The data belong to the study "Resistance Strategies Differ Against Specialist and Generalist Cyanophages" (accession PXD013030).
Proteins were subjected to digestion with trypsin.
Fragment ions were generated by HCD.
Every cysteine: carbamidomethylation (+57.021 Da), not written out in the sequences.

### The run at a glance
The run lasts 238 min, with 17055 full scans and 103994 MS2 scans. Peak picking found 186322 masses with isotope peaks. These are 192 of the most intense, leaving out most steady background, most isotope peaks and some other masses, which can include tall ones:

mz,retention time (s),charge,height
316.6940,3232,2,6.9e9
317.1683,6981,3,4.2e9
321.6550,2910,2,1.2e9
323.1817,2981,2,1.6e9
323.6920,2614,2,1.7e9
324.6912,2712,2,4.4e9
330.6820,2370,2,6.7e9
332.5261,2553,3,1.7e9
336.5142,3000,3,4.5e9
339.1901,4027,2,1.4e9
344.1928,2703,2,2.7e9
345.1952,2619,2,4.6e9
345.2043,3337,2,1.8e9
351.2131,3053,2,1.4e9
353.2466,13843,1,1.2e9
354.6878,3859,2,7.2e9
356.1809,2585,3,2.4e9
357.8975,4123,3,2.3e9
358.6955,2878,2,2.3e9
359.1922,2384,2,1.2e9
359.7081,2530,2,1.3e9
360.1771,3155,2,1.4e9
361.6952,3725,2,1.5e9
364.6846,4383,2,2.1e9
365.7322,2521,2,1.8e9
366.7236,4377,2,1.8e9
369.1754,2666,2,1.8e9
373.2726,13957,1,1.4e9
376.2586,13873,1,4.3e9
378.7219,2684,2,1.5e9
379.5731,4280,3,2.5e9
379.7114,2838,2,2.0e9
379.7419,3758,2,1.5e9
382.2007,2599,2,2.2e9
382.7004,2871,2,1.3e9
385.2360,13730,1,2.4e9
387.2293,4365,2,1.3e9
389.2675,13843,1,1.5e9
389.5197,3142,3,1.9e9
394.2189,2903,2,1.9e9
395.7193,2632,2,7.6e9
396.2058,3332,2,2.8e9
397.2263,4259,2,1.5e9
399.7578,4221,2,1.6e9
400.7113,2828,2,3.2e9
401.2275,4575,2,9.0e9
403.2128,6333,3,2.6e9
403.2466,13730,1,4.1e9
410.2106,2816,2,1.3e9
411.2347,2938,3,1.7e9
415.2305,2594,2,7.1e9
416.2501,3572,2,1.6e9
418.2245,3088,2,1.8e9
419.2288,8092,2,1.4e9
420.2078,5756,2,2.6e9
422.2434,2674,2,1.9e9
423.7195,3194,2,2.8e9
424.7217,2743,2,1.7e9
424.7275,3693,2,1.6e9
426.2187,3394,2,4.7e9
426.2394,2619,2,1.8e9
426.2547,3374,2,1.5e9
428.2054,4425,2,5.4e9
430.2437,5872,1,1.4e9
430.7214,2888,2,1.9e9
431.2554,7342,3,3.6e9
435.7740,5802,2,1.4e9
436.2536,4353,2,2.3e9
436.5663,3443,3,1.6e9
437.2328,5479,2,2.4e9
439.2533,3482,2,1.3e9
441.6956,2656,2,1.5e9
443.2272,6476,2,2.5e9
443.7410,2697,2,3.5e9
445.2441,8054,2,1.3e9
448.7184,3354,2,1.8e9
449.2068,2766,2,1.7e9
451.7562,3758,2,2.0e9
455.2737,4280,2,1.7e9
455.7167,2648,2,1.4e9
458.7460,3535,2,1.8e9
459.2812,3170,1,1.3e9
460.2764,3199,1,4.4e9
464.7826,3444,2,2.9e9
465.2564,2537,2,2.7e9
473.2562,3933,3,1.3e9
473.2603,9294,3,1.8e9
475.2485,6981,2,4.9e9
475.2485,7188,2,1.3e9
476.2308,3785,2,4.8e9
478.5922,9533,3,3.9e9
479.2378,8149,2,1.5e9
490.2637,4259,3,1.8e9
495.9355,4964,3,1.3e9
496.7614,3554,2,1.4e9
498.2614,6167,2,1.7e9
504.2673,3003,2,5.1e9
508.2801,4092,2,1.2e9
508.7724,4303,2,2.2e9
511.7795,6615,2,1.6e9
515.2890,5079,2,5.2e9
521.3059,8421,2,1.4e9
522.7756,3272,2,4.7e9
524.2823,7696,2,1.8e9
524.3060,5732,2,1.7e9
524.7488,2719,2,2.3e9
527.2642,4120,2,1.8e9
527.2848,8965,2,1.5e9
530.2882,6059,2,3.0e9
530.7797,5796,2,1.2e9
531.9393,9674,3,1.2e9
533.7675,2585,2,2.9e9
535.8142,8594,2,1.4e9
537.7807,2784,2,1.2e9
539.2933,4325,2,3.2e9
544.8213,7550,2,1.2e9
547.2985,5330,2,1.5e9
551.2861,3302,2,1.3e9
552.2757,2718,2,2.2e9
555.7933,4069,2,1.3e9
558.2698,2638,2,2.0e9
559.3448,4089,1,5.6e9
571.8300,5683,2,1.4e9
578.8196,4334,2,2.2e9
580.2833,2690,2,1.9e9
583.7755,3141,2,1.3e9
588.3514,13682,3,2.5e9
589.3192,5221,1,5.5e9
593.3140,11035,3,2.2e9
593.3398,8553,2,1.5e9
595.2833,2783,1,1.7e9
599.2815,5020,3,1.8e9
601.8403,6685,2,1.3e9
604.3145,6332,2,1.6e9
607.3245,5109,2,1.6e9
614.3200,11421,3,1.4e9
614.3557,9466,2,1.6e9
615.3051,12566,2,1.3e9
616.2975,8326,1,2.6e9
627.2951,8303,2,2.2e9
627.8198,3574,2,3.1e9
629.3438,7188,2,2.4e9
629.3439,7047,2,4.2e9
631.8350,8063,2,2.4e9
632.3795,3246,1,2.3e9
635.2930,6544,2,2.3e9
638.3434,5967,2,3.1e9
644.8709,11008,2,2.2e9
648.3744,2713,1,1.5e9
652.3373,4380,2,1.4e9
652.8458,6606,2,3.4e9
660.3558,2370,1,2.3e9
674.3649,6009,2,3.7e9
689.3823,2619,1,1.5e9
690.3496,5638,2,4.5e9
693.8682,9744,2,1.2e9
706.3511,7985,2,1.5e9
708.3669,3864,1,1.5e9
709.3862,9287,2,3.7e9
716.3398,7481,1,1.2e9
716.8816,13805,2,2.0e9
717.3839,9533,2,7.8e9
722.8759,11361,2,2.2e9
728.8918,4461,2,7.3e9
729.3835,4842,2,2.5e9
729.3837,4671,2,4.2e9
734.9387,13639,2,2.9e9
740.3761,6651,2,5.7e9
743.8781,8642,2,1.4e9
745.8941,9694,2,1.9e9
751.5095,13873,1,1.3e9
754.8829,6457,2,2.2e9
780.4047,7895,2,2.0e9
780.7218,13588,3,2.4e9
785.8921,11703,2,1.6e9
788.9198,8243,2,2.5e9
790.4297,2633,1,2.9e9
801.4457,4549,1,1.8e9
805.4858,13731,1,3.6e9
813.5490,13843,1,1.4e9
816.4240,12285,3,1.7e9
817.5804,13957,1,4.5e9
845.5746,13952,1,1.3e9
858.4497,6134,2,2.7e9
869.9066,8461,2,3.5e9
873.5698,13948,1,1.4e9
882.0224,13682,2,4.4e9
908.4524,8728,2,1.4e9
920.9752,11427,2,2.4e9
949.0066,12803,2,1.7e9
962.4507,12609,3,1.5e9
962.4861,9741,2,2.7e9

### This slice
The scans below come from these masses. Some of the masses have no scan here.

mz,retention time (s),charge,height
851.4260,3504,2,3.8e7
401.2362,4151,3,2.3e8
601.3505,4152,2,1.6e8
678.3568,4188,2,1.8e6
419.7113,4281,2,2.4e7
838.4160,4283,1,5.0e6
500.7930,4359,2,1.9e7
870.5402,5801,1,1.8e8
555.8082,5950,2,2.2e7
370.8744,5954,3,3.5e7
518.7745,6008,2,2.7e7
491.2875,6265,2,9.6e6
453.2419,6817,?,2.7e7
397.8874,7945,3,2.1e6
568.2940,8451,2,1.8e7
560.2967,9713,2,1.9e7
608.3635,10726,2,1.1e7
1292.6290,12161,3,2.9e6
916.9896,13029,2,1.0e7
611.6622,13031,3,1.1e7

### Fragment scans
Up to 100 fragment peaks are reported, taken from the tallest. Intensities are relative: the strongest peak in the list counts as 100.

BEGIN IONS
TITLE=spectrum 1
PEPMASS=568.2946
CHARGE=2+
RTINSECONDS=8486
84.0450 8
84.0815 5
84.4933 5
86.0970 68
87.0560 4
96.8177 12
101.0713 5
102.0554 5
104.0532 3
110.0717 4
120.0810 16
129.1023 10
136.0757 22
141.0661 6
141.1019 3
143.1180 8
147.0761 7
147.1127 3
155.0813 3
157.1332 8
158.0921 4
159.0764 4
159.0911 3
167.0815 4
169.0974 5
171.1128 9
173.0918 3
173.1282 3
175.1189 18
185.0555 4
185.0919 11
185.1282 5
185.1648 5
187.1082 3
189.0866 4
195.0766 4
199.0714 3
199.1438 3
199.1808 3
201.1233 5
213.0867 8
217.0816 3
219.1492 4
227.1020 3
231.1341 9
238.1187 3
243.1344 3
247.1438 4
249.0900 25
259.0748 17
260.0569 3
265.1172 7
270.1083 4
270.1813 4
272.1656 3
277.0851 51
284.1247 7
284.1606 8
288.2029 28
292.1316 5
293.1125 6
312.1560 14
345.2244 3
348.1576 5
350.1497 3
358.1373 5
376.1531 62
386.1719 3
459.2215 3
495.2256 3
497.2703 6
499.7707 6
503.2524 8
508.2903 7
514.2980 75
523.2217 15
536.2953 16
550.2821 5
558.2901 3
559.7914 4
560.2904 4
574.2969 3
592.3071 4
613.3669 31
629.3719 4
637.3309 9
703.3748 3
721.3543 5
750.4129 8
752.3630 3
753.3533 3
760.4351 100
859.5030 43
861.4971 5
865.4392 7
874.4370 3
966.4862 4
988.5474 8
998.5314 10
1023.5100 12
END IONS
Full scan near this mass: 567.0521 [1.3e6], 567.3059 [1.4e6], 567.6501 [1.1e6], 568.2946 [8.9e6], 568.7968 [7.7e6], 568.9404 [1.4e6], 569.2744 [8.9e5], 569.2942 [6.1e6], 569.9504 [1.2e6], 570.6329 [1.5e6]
Rank 1: M[+15.9949]EVFVPELR (confidence 99%)
Marked peaks: 760.44 (y6+), 514.30 (y4+), 86.10 (L/I immonium), 376.15 (b3+), 277.09 (b2+), 859.50 (y7+), 613.37 (y5+), 288.20 (y2+), 249.09 (a2+), 175.12 (y1+), 259.07 (b2-H2O+), 120.08 (F immonium), 536.30 (prec-CH4SO++), 523.22 (b4+), 312.16 (b3-CH4SO+), 213.09 (b2-CH4SO+), 988.55 (y8+), 84.05 (E-H2O immonium), 497.27 (y4-NH3+), 348.16 (a3+), 102.06 (E immonium), 219.15 (int. VF-CO), 247.14 (int. VF), 158.09 (y1-NH3+), 459.22 (b4-CH4SO+), 558.29 (b5-CH4SO+), 104.05 (M immonium), 495.23 (a4+), 227.10 (int. PE), 243.13 (int. EL)
Likely interfering peptide: IGTDLEGYIR, charge 2, m/z 568.80; its peaks: 171.11 (b2+), 508.29 (y4+), 637.33 (y5+), 750.41 (y6+), 865.44 (y7+), 966.49 (y8+), 1023.51 (y9+)

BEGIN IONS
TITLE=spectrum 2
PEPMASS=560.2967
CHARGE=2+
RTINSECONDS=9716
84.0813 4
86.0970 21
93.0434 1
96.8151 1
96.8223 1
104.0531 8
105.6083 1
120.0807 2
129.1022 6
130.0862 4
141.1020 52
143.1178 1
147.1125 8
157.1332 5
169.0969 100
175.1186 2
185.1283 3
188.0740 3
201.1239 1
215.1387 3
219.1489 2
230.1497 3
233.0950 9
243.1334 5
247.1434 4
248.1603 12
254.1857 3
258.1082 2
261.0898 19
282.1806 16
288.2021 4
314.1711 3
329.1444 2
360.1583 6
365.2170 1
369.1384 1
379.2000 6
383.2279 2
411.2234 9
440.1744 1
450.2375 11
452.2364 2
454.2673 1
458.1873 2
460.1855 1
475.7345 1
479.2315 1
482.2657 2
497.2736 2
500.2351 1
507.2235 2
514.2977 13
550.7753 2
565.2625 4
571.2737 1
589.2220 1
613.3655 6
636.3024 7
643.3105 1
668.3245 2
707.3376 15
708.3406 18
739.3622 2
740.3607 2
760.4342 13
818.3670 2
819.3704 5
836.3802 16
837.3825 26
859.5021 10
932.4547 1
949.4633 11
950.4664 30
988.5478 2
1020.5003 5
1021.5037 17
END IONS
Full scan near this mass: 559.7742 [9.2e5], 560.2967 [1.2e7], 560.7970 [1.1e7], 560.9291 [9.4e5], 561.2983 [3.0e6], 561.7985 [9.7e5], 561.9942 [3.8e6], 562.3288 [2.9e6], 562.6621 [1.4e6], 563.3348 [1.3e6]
Compared with scan 1, this peptide measures about 16.00 Da lighter. The peaks in common include scan 1's y1+, y2+, y4+, y5+, y6+, y7+ and y8+. Shifted by that mass: scan 1's b2+ to 261.09, b3+ to 360.16, b4+ to 507.22.
Rank 1: MEVFVPELR (confidence 99%)
Marked peaks: 86.10 (L/I immonium), 261.09 (b2+), 514.30 (y4+), 760.43 (y6+), 859.50 (y7+), 233.10 (a2+), 104.05 (M immonium), 360.16 (b3+), 613.37 (y5+), 288.20 (y2+), 120.08 (F immonium), 175.12 (y1+), 988.55 (y8+), 507.22 (b4+), 497.27 (y4-NH3+), 479.23 (a4+)

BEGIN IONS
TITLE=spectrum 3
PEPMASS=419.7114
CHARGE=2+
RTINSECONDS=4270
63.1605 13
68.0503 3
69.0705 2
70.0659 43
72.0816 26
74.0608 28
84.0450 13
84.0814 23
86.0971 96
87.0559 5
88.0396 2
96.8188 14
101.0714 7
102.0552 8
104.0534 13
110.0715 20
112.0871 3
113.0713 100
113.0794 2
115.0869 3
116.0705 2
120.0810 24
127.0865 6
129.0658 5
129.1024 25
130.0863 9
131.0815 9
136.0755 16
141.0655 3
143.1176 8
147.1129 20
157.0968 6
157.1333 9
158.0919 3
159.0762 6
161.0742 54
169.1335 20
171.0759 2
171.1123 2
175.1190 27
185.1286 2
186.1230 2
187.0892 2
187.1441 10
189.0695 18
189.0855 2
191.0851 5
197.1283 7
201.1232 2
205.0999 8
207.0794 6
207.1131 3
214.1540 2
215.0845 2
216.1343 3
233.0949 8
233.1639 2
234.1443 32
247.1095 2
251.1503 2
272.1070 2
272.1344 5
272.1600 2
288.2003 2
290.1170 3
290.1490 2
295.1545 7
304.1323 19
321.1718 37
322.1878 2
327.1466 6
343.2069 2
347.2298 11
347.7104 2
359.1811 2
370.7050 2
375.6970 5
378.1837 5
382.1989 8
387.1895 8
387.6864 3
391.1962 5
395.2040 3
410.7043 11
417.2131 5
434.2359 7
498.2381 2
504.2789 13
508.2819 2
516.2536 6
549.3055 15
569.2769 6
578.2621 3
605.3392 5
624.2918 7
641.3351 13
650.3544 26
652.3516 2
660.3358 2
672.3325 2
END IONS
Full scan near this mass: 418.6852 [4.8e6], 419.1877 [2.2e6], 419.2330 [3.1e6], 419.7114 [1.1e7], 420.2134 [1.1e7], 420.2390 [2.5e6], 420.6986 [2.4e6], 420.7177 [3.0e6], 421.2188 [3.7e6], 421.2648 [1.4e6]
Rank 1: GMTMAISK (confidence 98%)
Marked peaks: 86.10 (L/I immonium), 161.07 (a2+), 234.14 (y2+), 74.06 (T immonium), 650.35 (y6+), 129.10 (y1-H2O+), 84.08 (K-NH3 immonium), 147.11 (y1+), 304.13 (int. TMA), 189.07 (b2+), 549.31 (y5+), 104.05 (M immonium), 410.70 (prec-H2O++), 347.23 (y3+), 130.09 (y1-NH3+), 382.20 (y7-H2O++), 391.20 (y7++), 216.13 (y2-H2O+), 290.12 (b3+), 201.12 (y4-NH3++), 272.16 (int. AIS), 272.11 (b3-H2O+)

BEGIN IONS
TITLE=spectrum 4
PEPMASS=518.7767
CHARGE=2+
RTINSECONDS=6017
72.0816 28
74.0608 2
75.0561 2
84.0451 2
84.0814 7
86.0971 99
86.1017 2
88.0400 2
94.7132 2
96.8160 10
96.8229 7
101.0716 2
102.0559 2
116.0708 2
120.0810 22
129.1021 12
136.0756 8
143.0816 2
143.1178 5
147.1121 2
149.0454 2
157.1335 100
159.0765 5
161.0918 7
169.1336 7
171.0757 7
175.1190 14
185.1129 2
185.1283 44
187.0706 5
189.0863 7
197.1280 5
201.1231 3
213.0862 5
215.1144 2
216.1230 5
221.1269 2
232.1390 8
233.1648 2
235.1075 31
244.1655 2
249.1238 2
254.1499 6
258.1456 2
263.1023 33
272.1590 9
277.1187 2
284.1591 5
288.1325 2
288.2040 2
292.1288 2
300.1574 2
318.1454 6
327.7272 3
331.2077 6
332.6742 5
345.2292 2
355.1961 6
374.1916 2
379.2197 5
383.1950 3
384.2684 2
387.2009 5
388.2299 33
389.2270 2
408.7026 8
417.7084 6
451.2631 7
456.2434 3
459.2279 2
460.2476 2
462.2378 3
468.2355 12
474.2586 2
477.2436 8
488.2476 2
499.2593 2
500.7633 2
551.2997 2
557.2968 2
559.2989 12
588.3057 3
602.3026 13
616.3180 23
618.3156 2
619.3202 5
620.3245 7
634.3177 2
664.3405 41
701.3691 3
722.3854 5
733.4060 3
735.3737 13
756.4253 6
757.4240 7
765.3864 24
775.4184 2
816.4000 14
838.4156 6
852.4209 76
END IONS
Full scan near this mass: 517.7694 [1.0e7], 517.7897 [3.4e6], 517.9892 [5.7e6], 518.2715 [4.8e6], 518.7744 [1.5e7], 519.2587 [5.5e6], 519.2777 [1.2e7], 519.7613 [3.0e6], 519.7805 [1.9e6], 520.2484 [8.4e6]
Rank 1: ALSTFEGVGR (confidence 98%)
Marked peaks: 157.13 (a2+), 86.10 (L/I immonium), 852.42 (y8+), 185.13 (b2+), 664.34 (y6+), 388.23 (y4+), 72.08 (V immonium), 765.39 (y7+), 120.08 (F immonium), 175.12 (y1+), 272.16 (b3+), 232.14 (y2+), 189.09 (int. ST), 161.09 (int. ST-CO), 171.08 (int. ST-H2O), 355.20 (b4-H2O+), 417.71 (y8-H2O++), 254.15 (b3-H2O+), 331.21 (y3+), 159.08 (int. EG-CO), 332.67 (y6++), 187.07 (int. EG), 201.12 (int. LS), 383.20 (y7++), 84.05 (E-H2O immonium), 249.12 (int. TF), 215.11 (y2-NH3+), 244.17 (a3+), 374.19 (y7-H2O++), 74.06 (T immonium), 102.06 (E immonium), 277.12 (int. FE), 221.13 (int. TF-CO), 499.26 (y5-H2O+)

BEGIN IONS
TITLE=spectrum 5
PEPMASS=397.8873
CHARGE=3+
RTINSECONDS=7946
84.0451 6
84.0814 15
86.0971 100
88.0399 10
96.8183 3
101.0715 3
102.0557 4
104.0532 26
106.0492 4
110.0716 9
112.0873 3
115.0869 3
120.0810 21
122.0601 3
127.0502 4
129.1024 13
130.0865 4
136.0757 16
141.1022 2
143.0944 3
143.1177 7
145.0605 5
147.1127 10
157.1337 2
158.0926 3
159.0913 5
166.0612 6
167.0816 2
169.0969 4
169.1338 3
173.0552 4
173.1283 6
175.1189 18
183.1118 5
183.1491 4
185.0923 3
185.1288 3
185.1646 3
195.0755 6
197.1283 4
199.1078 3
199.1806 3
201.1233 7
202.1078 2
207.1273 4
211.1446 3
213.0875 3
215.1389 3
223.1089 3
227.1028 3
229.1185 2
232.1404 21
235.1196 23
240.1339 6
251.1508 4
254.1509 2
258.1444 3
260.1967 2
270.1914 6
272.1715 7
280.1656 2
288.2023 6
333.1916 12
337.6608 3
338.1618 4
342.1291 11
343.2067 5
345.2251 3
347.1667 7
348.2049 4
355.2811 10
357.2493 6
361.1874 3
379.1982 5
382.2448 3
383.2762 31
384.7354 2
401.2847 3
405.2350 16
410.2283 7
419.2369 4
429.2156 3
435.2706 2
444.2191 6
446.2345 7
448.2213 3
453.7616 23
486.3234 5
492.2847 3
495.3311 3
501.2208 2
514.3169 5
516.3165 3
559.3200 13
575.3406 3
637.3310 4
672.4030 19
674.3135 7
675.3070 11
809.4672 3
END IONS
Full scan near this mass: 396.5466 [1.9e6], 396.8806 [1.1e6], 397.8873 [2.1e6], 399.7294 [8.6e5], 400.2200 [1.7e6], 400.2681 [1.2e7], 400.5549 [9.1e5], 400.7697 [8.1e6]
Rank 1: DGLPHLIVDGR (confidence 99%)
Marked peaks: 86.10 (L/I immonium), 453.76 (y8++), 232.14 (y2+), 672.40 (y6+), 175.12 (y1+), 405.24 (y7++), 559.32 (y5+), 88.04 (a1+), 110.07 (H immonium), 446.23 (y4+), 347.17 (y3+), 145.06 (a2+), 348.20 (int. LPH), 173.06 (b2+), 158.09 (y1-NH3+), 112.09 (R-NH3 immonium), 258.14 (a3+), 809.47 (y7+), 280.17 (y5++)

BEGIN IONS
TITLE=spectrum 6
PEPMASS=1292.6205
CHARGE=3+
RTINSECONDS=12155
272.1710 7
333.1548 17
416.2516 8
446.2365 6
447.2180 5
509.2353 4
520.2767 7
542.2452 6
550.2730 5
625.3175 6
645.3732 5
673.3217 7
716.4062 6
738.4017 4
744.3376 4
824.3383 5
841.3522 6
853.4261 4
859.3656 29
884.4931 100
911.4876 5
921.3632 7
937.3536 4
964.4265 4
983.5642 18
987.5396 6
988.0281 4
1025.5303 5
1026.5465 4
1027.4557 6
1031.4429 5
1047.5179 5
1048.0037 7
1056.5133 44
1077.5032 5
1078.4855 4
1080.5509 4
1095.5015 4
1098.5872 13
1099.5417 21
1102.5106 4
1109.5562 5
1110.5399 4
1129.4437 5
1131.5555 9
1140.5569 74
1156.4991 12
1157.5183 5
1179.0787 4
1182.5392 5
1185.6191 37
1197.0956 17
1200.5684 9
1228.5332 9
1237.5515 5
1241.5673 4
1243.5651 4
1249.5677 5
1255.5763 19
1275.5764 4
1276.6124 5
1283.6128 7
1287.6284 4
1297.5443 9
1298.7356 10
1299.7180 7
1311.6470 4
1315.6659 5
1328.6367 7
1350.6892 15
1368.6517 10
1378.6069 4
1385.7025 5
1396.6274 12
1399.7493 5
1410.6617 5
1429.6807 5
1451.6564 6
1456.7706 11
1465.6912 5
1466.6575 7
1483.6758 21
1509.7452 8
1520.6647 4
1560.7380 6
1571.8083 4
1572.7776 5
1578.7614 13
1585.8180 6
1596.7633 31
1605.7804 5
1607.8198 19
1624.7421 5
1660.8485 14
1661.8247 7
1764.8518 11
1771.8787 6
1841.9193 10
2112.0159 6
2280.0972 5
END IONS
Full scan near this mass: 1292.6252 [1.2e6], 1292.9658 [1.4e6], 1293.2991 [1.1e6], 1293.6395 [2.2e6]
Rank 1: PDDLTTTDPAEVLDLPAPNEGEEGTLSDVPAANTAIAR (confidence 99%)
Marked peaks: 884.49 (y9+), 1140.56 (y23++), 1056.51 (y21++), 1185.62 (y12+), 1596.76 (b15+), 859.37 (b8+), 1483.68 (b14+), 1255.58 (b12+), 983.56 (y10+), 1197.10 (y24++), 1098.59 (y11+), 1578.76 (b15-H2O+), 1156.50 (b11+), 1764.85 (b17+), 1456.77 (y15+), 1368.65 (b13+), 1131.56 (y23-H2O++), 1048.00 (y21-NH3++), 625.32 (int. PAEVLD), 1771.88 (y18+), 2112.02 (y21+), 716.41 (y7+), 1585.82 (y16+), 841.35 (b8-H2O+), 542.25 (b5+), 1027.46 (b10+), 645.37 (y6+), 1237.55 (b12-H2O+), 2280.10 (y23+), 1399.75 (y14+), 744.34 (b7+), 509.24 (int. PAPNE)

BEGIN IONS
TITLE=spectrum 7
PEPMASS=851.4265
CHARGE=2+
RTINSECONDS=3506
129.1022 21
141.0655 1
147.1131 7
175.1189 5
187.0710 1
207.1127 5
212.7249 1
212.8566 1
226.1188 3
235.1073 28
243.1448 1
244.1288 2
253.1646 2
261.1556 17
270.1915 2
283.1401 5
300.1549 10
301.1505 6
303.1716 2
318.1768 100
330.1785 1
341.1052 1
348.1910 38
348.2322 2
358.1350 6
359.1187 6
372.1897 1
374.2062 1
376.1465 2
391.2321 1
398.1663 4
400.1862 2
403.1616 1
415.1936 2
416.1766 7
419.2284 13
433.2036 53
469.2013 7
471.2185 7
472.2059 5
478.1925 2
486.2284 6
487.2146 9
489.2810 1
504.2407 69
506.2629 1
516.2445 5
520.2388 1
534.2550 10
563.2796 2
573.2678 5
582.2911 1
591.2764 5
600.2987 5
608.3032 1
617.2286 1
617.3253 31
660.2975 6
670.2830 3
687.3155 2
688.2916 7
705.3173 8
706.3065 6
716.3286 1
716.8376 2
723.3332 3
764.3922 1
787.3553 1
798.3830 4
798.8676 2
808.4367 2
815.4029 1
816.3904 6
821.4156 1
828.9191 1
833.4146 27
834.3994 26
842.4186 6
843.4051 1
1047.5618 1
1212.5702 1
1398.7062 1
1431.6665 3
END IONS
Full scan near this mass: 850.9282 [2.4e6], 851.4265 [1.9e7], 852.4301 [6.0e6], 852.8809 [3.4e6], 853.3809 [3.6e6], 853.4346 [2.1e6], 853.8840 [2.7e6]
Rank 1: LRPQQGQGSMESVQR via the M+1 peak (confidence 30%)
Marked peaks: 842.42 (prec-NH3++), 600.30 (y5-H2O+), 175.12 (y1+), 1431.67 (y13+), 253.16 (b2-NH3+), 303.17 (y2+), 270.19 (b2+), 808.44 (b7+), 489.28 (y4+), 716.33 (y13++), 1398.71 (b13+), 1212.57 (b11+)

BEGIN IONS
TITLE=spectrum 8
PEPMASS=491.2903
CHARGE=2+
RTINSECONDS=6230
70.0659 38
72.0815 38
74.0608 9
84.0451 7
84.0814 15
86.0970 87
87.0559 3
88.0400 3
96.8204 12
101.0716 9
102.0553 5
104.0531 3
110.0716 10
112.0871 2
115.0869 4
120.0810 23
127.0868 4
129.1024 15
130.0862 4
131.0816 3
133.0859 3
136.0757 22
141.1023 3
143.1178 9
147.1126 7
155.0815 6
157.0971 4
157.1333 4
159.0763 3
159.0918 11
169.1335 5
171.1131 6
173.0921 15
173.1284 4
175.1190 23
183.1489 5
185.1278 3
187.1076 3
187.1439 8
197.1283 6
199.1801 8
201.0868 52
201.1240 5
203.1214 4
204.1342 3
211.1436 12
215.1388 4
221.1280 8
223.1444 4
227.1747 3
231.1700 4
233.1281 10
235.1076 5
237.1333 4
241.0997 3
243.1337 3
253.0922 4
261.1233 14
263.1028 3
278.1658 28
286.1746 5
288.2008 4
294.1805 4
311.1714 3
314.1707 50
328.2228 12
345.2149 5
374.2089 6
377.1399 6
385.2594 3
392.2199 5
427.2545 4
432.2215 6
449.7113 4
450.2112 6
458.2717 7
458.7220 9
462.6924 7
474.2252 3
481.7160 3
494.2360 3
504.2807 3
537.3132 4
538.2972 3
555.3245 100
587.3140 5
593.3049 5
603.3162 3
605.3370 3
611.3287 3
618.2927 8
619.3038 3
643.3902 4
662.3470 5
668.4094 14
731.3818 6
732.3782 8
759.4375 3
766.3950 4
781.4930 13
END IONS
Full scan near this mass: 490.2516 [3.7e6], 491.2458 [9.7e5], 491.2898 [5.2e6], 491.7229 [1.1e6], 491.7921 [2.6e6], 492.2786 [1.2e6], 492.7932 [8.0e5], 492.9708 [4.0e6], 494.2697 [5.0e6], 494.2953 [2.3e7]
Rank 1: AELLPPVSR (confidence 99%)
Marked peaks: 555.32 (y5+), 86.10 (L/I immonium), 201.09 (b2+), 314.17 (b3+), 72.08 (V immonium), 70.07 (P immonium), 278.17 (y5++), 175.12 (y1+), 173.09 (a2+), 668.41 (y6+), 781.49 (y7+), 211.14 (int. LP), 221.13 (y4-NH3++), 199.18 (int. LL-CO), 84.05 (E-H2O immonium), 458.27 (y4+), 197.13 (int. PV), 102.06 (E immonium), 286.17 (a3+), 183.15 (int. LP-CO), 169.13 (int. PV-CO), 215.14 (int. EL-CO), 427.25 (b4+), 294.18 (int. PPV), 537.31 (y5-H2O+), 243.13 (int. EL), 187.11 (int. VS), 538.30 (y5-NH3+), 227.17 (int. LL), 112.09 (R-NH3 immonium)

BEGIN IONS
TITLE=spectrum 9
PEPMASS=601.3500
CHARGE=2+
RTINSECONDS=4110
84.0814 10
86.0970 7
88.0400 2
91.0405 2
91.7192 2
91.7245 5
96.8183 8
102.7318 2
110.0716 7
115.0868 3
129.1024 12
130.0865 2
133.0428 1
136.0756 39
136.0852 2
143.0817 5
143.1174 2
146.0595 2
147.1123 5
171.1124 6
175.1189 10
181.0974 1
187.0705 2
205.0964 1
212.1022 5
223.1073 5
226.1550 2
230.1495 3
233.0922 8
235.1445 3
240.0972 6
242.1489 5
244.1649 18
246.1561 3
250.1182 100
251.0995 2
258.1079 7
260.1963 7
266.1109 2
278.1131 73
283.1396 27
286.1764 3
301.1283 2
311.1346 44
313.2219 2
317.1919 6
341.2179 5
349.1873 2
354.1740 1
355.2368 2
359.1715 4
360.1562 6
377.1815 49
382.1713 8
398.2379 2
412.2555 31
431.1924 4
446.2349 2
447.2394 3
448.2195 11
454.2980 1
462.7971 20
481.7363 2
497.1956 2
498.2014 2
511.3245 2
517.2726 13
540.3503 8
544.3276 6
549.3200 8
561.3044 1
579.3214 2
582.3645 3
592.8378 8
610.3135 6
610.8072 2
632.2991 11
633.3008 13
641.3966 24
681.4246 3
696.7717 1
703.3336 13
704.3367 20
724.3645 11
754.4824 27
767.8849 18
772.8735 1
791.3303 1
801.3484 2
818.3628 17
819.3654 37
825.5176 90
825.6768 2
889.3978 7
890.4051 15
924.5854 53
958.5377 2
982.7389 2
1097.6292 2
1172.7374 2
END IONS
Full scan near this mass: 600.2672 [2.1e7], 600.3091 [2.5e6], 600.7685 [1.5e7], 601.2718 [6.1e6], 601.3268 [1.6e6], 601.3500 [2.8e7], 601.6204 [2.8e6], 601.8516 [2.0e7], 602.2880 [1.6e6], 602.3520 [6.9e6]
Rank 1: NYVALTKPAPK (confidence 99%)
Marked peaks: 250.12 (a2+), 825.52 (y8+), 278.11 (b2+), 924.59 (y9+), 377.18 (b3+), 136.08 (Y immonium), 412.26 (y4+), 754.48 (y7+), 641.40 (y6+), 462.80 (y9++), 244.16 (y2+), 129.10 (y1-H2O+), 448.22 (b4+), 84.08 (K-NH3 immonium), 592.84 (prec-NH3++), 540.35 (y5+), 86.10 (L/I immonium), 544.33 (y10++), 360.16 (b3-NH3+), 171.11 (int. VA), 147.11 (y1+), 359.17 (b3-H2O+), 431.19 (b4-NH3+), 286.18 (int. ALT), 230.15 (int. TK), 349.19 (a3+), 130.09 (y1-NH3+), 143.12 (int. VA-CO), 958.54 (b9+), 398.24 (int. TKPA), 226.16 (y2-H2O+), 561.30 (b5+)

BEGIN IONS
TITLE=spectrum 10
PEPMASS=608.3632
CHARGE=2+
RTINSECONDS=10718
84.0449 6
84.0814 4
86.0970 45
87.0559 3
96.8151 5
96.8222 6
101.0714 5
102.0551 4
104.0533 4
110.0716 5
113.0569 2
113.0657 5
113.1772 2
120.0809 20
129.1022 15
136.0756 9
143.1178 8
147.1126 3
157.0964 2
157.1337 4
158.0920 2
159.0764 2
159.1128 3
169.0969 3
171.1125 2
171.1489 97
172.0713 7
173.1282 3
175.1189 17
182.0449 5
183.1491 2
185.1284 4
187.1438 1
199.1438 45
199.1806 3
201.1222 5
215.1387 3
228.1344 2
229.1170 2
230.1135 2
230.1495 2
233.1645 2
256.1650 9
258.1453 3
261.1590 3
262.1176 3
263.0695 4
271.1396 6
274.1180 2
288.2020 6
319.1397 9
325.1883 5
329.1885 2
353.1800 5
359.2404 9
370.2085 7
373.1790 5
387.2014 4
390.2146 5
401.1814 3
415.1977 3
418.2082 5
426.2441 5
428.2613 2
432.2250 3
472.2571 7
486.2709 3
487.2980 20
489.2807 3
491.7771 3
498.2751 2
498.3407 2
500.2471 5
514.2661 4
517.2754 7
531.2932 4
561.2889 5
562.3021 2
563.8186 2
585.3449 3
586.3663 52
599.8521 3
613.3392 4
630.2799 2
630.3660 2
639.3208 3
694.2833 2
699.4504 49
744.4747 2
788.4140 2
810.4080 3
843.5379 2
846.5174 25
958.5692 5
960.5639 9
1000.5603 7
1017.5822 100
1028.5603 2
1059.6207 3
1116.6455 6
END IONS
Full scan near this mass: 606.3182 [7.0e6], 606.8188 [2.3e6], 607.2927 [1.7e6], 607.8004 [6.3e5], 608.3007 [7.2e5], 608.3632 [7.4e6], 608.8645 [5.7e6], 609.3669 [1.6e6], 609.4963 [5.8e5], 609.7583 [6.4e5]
Rank 1: VVGNFIVQALR (confidence 99%)
Marked peaks: 1017.58 (y9+), 171.15 (a2+), 586.37 (y5+), 699.45 (y6+), 86.10 (L/I immonium), 199.14 (b2+), 846.52 (y7+), 487.30 (y4+), 120.08 (F immonium), 175.12 (y1+), 129.10 (int. VG-CO), 359.24 (y3+), 960.56 (y8+), 319.14 (int. GNF), 256.17 (b3+), 1000.56 (y9-NH3+), 172.07 (int. GN), 370.21 (b4+), 517.28 (b5+), 288.20 (y2+), 271.14 (int. VGN), 1116.65 (y10+), 84.04 (Q-NH3 immonium), 101.07 (Q immonium), 418.21 (int. VGNF), 500.25 (b5-NH3+), 353.18 (b4-NH3+), 613.34 (b6-NH3+), 185.13 (int. AL), 157.13 (int. AL-CO), 432.23 (int. GNFI), 489.28 (a5+), 261.16 (int. FI), 87.06 (N immonium), 599.85 (prec-NH3++), 262.12 (int. NF), 233.16 (int. FI-CO), 630.37 (b6+), 228.13 (int. VQ), 158.09 (y1-NH3+), 157.10 (int. VG)

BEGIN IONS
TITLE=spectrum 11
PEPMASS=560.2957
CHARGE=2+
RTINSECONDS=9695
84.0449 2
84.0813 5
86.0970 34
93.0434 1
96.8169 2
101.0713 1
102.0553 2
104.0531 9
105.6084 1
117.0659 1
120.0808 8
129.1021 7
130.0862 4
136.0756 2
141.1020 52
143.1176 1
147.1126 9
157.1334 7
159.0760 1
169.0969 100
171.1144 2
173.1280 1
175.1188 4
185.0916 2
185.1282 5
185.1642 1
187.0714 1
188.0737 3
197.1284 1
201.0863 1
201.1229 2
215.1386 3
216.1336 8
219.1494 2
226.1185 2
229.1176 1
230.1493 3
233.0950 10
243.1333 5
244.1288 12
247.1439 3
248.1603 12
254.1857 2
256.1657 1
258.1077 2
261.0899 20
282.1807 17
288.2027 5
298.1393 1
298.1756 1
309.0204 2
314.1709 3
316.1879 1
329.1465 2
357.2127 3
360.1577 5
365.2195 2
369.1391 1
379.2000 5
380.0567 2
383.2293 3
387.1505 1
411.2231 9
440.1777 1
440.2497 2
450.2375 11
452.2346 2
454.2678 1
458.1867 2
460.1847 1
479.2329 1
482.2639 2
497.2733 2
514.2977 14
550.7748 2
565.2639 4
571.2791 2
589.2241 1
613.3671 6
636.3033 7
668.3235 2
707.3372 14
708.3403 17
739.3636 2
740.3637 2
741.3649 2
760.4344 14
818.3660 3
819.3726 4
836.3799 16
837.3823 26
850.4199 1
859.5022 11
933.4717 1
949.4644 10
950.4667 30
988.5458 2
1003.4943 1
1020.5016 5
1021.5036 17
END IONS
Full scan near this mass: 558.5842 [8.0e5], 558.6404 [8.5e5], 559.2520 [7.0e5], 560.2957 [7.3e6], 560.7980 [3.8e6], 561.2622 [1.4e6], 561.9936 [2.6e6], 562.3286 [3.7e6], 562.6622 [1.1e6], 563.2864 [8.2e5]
The same precursor as scan 2 and at about the same time. Recurring here: that scan's b3+, y1+, y2+, y4+, y5+, y6+, y7+ and y8+.
Rank 1: MEVFVPELR (confidence 99%)
Marked peaks: 86.10 (L/I immonium), 261.09 (b2+), 514.30 (y4+), 760.43 (y6+), 859.50 (y7+), 233.10 (a2+), 104.05 (M immonium), 120.08 (F immonium), 613.37 (y5+), 360.16 (b3+), 288.20 (y2+), 175.12 (y1+), 84.04 (E-H2O immonium), 988.55 (y8+), 497.27 (y4-NH3+), 102.06 (E immonium)

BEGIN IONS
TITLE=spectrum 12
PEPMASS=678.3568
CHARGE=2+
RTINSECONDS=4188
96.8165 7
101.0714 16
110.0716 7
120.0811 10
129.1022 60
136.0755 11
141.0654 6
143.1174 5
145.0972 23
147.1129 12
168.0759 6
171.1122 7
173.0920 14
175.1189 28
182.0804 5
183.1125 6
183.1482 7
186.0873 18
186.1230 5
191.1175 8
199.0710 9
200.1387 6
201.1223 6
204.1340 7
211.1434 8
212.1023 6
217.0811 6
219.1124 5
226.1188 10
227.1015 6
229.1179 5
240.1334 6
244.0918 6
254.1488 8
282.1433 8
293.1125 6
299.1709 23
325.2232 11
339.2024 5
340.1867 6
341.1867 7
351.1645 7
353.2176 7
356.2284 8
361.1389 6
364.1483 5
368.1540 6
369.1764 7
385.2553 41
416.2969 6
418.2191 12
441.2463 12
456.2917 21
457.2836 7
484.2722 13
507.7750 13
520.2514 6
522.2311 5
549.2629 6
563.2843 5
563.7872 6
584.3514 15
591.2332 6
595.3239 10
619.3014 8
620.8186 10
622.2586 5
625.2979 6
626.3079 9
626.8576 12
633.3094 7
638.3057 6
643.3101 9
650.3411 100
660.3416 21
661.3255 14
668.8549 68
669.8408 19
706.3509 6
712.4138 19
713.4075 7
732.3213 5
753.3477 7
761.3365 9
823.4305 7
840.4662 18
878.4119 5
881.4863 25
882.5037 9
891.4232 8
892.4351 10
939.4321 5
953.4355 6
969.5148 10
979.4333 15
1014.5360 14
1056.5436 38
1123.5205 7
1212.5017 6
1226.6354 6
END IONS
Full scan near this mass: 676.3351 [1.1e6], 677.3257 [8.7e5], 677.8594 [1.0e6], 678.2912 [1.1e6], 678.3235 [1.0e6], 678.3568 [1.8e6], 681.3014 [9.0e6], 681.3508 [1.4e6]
Rank 1: QGISEQQQAPLR via the M+1 peak (confidence 99%)
Marked peaks: 668.85 (prec-H2O++), 385.26 (y3+), 1056.54 (y9+), 175.12 (y1+), 299.17 (b3+), 456.29 (y4+), 712.41 (y6+), 186.09 (b2+), 840.47 (y7+), 101.07 (a1+), 584.35 (y5+), 969.51 (y8+), 643.31 (b6+), 282.14 (b3-NH3+), 369.18 (b4-NH3+), 753.35 (b7-H2O+), 168.08 (b2-H2O+), 953.44 (b9-NH3+), 625.30 (b6-H2O+), 1226.64 (y11+)

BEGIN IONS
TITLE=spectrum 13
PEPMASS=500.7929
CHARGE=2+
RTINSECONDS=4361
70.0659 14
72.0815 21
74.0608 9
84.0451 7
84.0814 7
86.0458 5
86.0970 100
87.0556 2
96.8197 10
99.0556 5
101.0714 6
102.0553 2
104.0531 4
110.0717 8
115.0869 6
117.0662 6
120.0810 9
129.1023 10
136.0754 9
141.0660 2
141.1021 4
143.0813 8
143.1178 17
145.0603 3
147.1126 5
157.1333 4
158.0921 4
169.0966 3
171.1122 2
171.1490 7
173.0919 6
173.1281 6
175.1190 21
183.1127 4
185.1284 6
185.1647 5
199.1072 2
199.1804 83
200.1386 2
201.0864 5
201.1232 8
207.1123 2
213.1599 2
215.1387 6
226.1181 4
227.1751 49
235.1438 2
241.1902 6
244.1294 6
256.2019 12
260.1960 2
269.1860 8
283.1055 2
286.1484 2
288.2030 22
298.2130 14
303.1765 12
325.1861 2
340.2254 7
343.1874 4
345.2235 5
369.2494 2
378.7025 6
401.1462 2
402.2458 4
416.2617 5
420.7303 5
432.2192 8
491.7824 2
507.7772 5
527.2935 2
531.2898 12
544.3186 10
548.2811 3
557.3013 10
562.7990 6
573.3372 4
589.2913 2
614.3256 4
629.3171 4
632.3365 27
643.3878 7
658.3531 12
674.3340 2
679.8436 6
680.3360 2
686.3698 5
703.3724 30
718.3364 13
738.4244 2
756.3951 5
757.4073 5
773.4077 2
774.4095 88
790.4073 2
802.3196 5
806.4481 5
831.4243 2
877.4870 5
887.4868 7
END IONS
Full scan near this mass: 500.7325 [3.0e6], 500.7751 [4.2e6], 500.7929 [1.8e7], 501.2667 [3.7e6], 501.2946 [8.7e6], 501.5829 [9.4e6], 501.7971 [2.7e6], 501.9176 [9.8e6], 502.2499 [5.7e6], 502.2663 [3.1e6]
Rank 1: LLAATVEQR (confidence 99%)
Marked peaks: 86.10 (L/I immonium), 774.41 (y7+), 199.18 (a2+), 227.18 (b2+), 703.37 (y6+), 632.34 (y5+), 72.08 (V immonium), 175.12 (y1+), 298.21 (b3+), 531.29 (y4+), 303.18 (y2+), 74.06 (T immonium), 143.08 (int. AA), 201.12 (int. TV), 432.22 (y3+), 84.05 (E-H2O immonium), 887.49 (y8+), 185.13 (int. LA), 115.09 (int. AA-CO), 101.07 (Q immonium), 244.13 (int. AAT), 378.70 (y7-H2O++), 173.13 (int. TV-CO), 173.09 (int. AT), 756.40 (y7-H2O+), 157.13 (int. LA-CO), 226.12 (int. AAT-H2O), 343.19 (y6-H2O++), 183.11 (int. TV-H2O), 614.33 (y5-H2O+), 158.09 (y1-NH3+), 369.25 (b4+), 102.06 (E immonium), 286.15 (y2-NH3+), 491.78 (prec-H2O++)
Likely interfering peptide: GSTDQHAYVQQLR, charge 3, m/z 501.58; its peaks: 145.06 (b2+), 288.20 (y2+), 416.26 (y3+), 544.32 (y4+), 643.39 (y5+), 806.45 (y6+), 877.49 (y7+)

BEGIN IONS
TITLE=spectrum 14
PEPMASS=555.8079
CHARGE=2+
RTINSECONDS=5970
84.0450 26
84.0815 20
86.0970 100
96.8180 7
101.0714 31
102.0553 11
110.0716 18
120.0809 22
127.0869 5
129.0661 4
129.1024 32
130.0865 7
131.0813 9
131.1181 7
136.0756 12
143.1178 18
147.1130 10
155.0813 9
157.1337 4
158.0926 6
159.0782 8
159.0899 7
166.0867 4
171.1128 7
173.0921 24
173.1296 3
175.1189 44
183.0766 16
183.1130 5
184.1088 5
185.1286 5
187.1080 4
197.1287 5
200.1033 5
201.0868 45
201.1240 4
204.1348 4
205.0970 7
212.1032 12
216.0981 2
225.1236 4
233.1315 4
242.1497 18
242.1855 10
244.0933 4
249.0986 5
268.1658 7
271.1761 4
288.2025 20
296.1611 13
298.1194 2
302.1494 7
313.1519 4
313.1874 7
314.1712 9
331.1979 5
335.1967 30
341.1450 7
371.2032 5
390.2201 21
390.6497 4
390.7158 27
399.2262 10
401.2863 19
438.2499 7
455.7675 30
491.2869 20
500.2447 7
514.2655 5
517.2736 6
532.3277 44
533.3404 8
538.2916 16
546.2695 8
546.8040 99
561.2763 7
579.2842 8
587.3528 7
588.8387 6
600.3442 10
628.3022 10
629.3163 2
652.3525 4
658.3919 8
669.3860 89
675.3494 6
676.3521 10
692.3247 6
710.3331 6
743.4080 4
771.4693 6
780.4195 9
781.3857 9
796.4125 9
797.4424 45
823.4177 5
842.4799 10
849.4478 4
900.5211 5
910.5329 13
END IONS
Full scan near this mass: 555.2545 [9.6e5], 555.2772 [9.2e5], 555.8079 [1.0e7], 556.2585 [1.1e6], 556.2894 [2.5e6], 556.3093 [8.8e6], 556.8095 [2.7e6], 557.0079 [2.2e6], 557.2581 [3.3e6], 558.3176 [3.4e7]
Rank 1: EALQHMIIR (confidence 99%)
Marked peaks: 86.10 (L/I immonium), 546.80 (prec-H2O++), 669.39 (y5+), 201.09 (b2+), 797.44 (y6+), 175.12 (y1+), 532.33 (y4+), 101.07 (Q immonium), 455.77 (y7++), 335.20 (y5++), 390.72 (y6-NH3++), 84.05 (E-H2O immonium), 173.09 (a2+), 288.20 (y2+), 491.29 (y8++), 401.29 (y3+), 110.07 (H immonium), 242.15 (int. LQ), 183.08 (b2-H2O+), 296.16 (b3-H2O+), 910.53 (y7+), 102.06 (a1+), 399.23 (y6++), 780.42 (y6-NH3+), 314.17 (b3+), 579.28 (b5+), 313.19 (int. ALQ), 561.28 (b5-H2O+), 710.33 (b6+), 692.32 (b6-H2O+), 158.09 (y1-NH3+), 185.13 (int. AL), 823.42 (b7+), 157.13 (int. AL-CO), 271.18 (y2-NH3+)

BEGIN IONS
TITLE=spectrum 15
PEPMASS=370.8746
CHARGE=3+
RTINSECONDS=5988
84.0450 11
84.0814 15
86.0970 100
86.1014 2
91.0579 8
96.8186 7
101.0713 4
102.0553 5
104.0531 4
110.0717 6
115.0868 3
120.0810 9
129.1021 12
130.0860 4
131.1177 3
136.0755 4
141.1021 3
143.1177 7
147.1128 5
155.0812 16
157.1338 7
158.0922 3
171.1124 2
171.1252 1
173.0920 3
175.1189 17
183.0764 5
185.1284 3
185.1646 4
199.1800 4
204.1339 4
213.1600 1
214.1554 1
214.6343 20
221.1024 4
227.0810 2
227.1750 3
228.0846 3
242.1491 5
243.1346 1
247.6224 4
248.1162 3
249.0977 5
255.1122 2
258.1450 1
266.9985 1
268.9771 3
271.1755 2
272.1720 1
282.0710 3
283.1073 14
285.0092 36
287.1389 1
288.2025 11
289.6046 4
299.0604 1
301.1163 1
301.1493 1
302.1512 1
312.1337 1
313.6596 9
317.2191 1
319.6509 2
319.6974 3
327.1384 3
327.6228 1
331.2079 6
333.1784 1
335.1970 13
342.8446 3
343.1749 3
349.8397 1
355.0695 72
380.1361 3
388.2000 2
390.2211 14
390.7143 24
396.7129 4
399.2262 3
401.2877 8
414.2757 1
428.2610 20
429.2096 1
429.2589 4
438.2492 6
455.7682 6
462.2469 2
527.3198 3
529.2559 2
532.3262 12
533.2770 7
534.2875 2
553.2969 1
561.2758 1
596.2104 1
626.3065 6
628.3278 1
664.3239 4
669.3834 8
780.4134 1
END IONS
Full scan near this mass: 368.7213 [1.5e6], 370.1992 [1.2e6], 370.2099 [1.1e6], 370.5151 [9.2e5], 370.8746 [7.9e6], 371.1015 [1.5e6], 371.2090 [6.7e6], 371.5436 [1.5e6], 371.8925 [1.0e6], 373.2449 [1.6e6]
Same neutral mass as scan 14, in a different charge state and at about the same time. Shared peaks include scan 14's y1+, y2+, y3+, y4+, y5+, y5++, y6++ and y7++.
Rank 1: EALQHMIIR (confidence 99%)
Marked peaks: 86.10 (L/I immonium), 390.71 (y6-NH3++), 175.12 (y1+), 335.20 (y5++), 532.33 (y4+), 84.05 (E-H2O immonium), 288.20 (y2+), 669.38 (y5+), 401.29 (y3+), 110.07 (H immonium), 455.77 (y7++), 183.08 (b2-H2O+), 102.06 (a1+), 104.05 (M immonium), 101.07 (Q immonium), 173.09 (a2+), 158.09 (y1-NH3+), 399.23 (y6++), 271.18 (y2-NH3+), 561.28 (b5-H2O+), 780.41 (y6-NH3+)

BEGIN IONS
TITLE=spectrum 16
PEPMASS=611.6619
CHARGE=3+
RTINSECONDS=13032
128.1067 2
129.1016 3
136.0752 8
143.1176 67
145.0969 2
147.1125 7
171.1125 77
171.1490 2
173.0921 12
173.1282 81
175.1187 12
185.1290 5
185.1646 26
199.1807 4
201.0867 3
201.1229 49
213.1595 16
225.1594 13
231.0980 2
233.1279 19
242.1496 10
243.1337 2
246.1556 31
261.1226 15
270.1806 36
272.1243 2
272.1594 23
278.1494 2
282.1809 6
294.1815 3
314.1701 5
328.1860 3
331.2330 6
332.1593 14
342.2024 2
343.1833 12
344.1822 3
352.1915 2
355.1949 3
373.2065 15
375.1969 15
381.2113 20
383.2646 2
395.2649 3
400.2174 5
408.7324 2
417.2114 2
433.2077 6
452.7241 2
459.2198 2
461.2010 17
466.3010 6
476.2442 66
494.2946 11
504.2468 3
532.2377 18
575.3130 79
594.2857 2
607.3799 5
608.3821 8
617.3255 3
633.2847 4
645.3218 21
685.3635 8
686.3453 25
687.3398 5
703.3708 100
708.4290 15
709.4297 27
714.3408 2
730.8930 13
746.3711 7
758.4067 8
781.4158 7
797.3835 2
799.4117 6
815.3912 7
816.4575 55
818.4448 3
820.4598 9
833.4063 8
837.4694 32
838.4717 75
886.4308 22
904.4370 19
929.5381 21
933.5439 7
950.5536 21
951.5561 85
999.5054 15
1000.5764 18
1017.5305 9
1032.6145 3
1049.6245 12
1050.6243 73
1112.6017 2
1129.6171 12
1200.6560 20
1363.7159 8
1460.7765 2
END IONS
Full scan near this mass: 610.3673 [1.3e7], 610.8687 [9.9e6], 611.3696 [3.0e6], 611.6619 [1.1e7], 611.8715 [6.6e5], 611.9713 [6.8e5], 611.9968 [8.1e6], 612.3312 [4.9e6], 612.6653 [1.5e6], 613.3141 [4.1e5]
Rank 1: SLATPYAEALLQVTEAR (confidence 99%)
Marked peaks: 703.37 (y6+), 173.13 (a2+), 575.31 (y5+), 476.24 (y4+), 816.46 (y7+), 201.12 (b2+), 246.16 (y2+), 686.35 (b7-H2O+), 272.16 (b3+), 886.43 (b9-H2O+), 645.32 (int. PYAEAL), 929.54 (y8+), 1200.66 (y11+), 904.44 (b9+), 233.13 (int. PY-CO), 1000.58 (y9+), 532.24 (int. PYAEA), 461.20 (int. PYAE), 261.12 (int. PY), 999.51 (b10-H2O+), 375.20 (y3+), 373.21 (b4+), 332.16 (int. PYA), 730.89 (y13++), 173.09 (int. AT), 175.12 (y1+), 1129.62 (y10+), 343.18 (y6-H2O++), 242.15 (int. LQ), 1017.53 (b10+), 833.41 (b8+), 136.08 (Y immonium), 685.36 (y6-H2O+), 1363.72 (y12+), 815.39 (b8-H2O+), 781.42 (y14++), 433.21 (int. ATPY), 400.22 (y7-NH3++), 314.17 (int. EAL), 185.13 (int. LA), 355.19 (b4-H2O+), 201.09 (int. AE), 272.12 (int. AEA), 145.10 (int. AT-CO), 231.10 (int. TE), 1460.78 (y13+), 459.22 (y4-NH3+), 1112.60 (b11-H2O+), 352.19 (y6++), 408.73 (y7++)

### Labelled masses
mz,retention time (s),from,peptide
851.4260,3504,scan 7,LRPQQGQGSMESVQR via the M+1 peak (only a guess)
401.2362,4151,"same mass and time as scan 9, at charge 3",NYVALTKPAPK
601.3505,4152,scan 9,NYVALTKPAPK
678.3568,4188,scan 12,QGISEQQQAPLR via the M+1 peak
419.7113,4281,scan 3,GMTMAISK
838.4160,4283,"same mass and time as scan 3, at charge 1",GMTMAISK
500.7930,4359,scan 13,LLAATVEQR
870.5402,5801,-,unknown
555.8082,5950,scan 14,EALQHMIIR
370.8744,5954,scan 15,EALQHMIIR
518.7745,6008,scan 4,ALSTFEGVGR
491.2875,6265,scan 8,AELLPPVSR
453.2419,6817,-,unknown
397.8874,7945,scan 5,DGLPHLIVDGR
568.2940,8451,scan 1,M[+15.9949]EVFVPELR
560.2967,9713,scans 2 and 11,MEVFVPELR
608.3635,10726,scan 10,VVGNFIVQALR
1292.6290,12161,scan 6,PDDLTTTDPAEVLDLPAPNEGEEGTLSDVPAANTAIAR
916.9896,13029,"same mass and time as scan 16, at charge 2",SLATPYAEALLQVTEAR
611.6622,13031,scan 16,SLATPYAEALLQVTEAR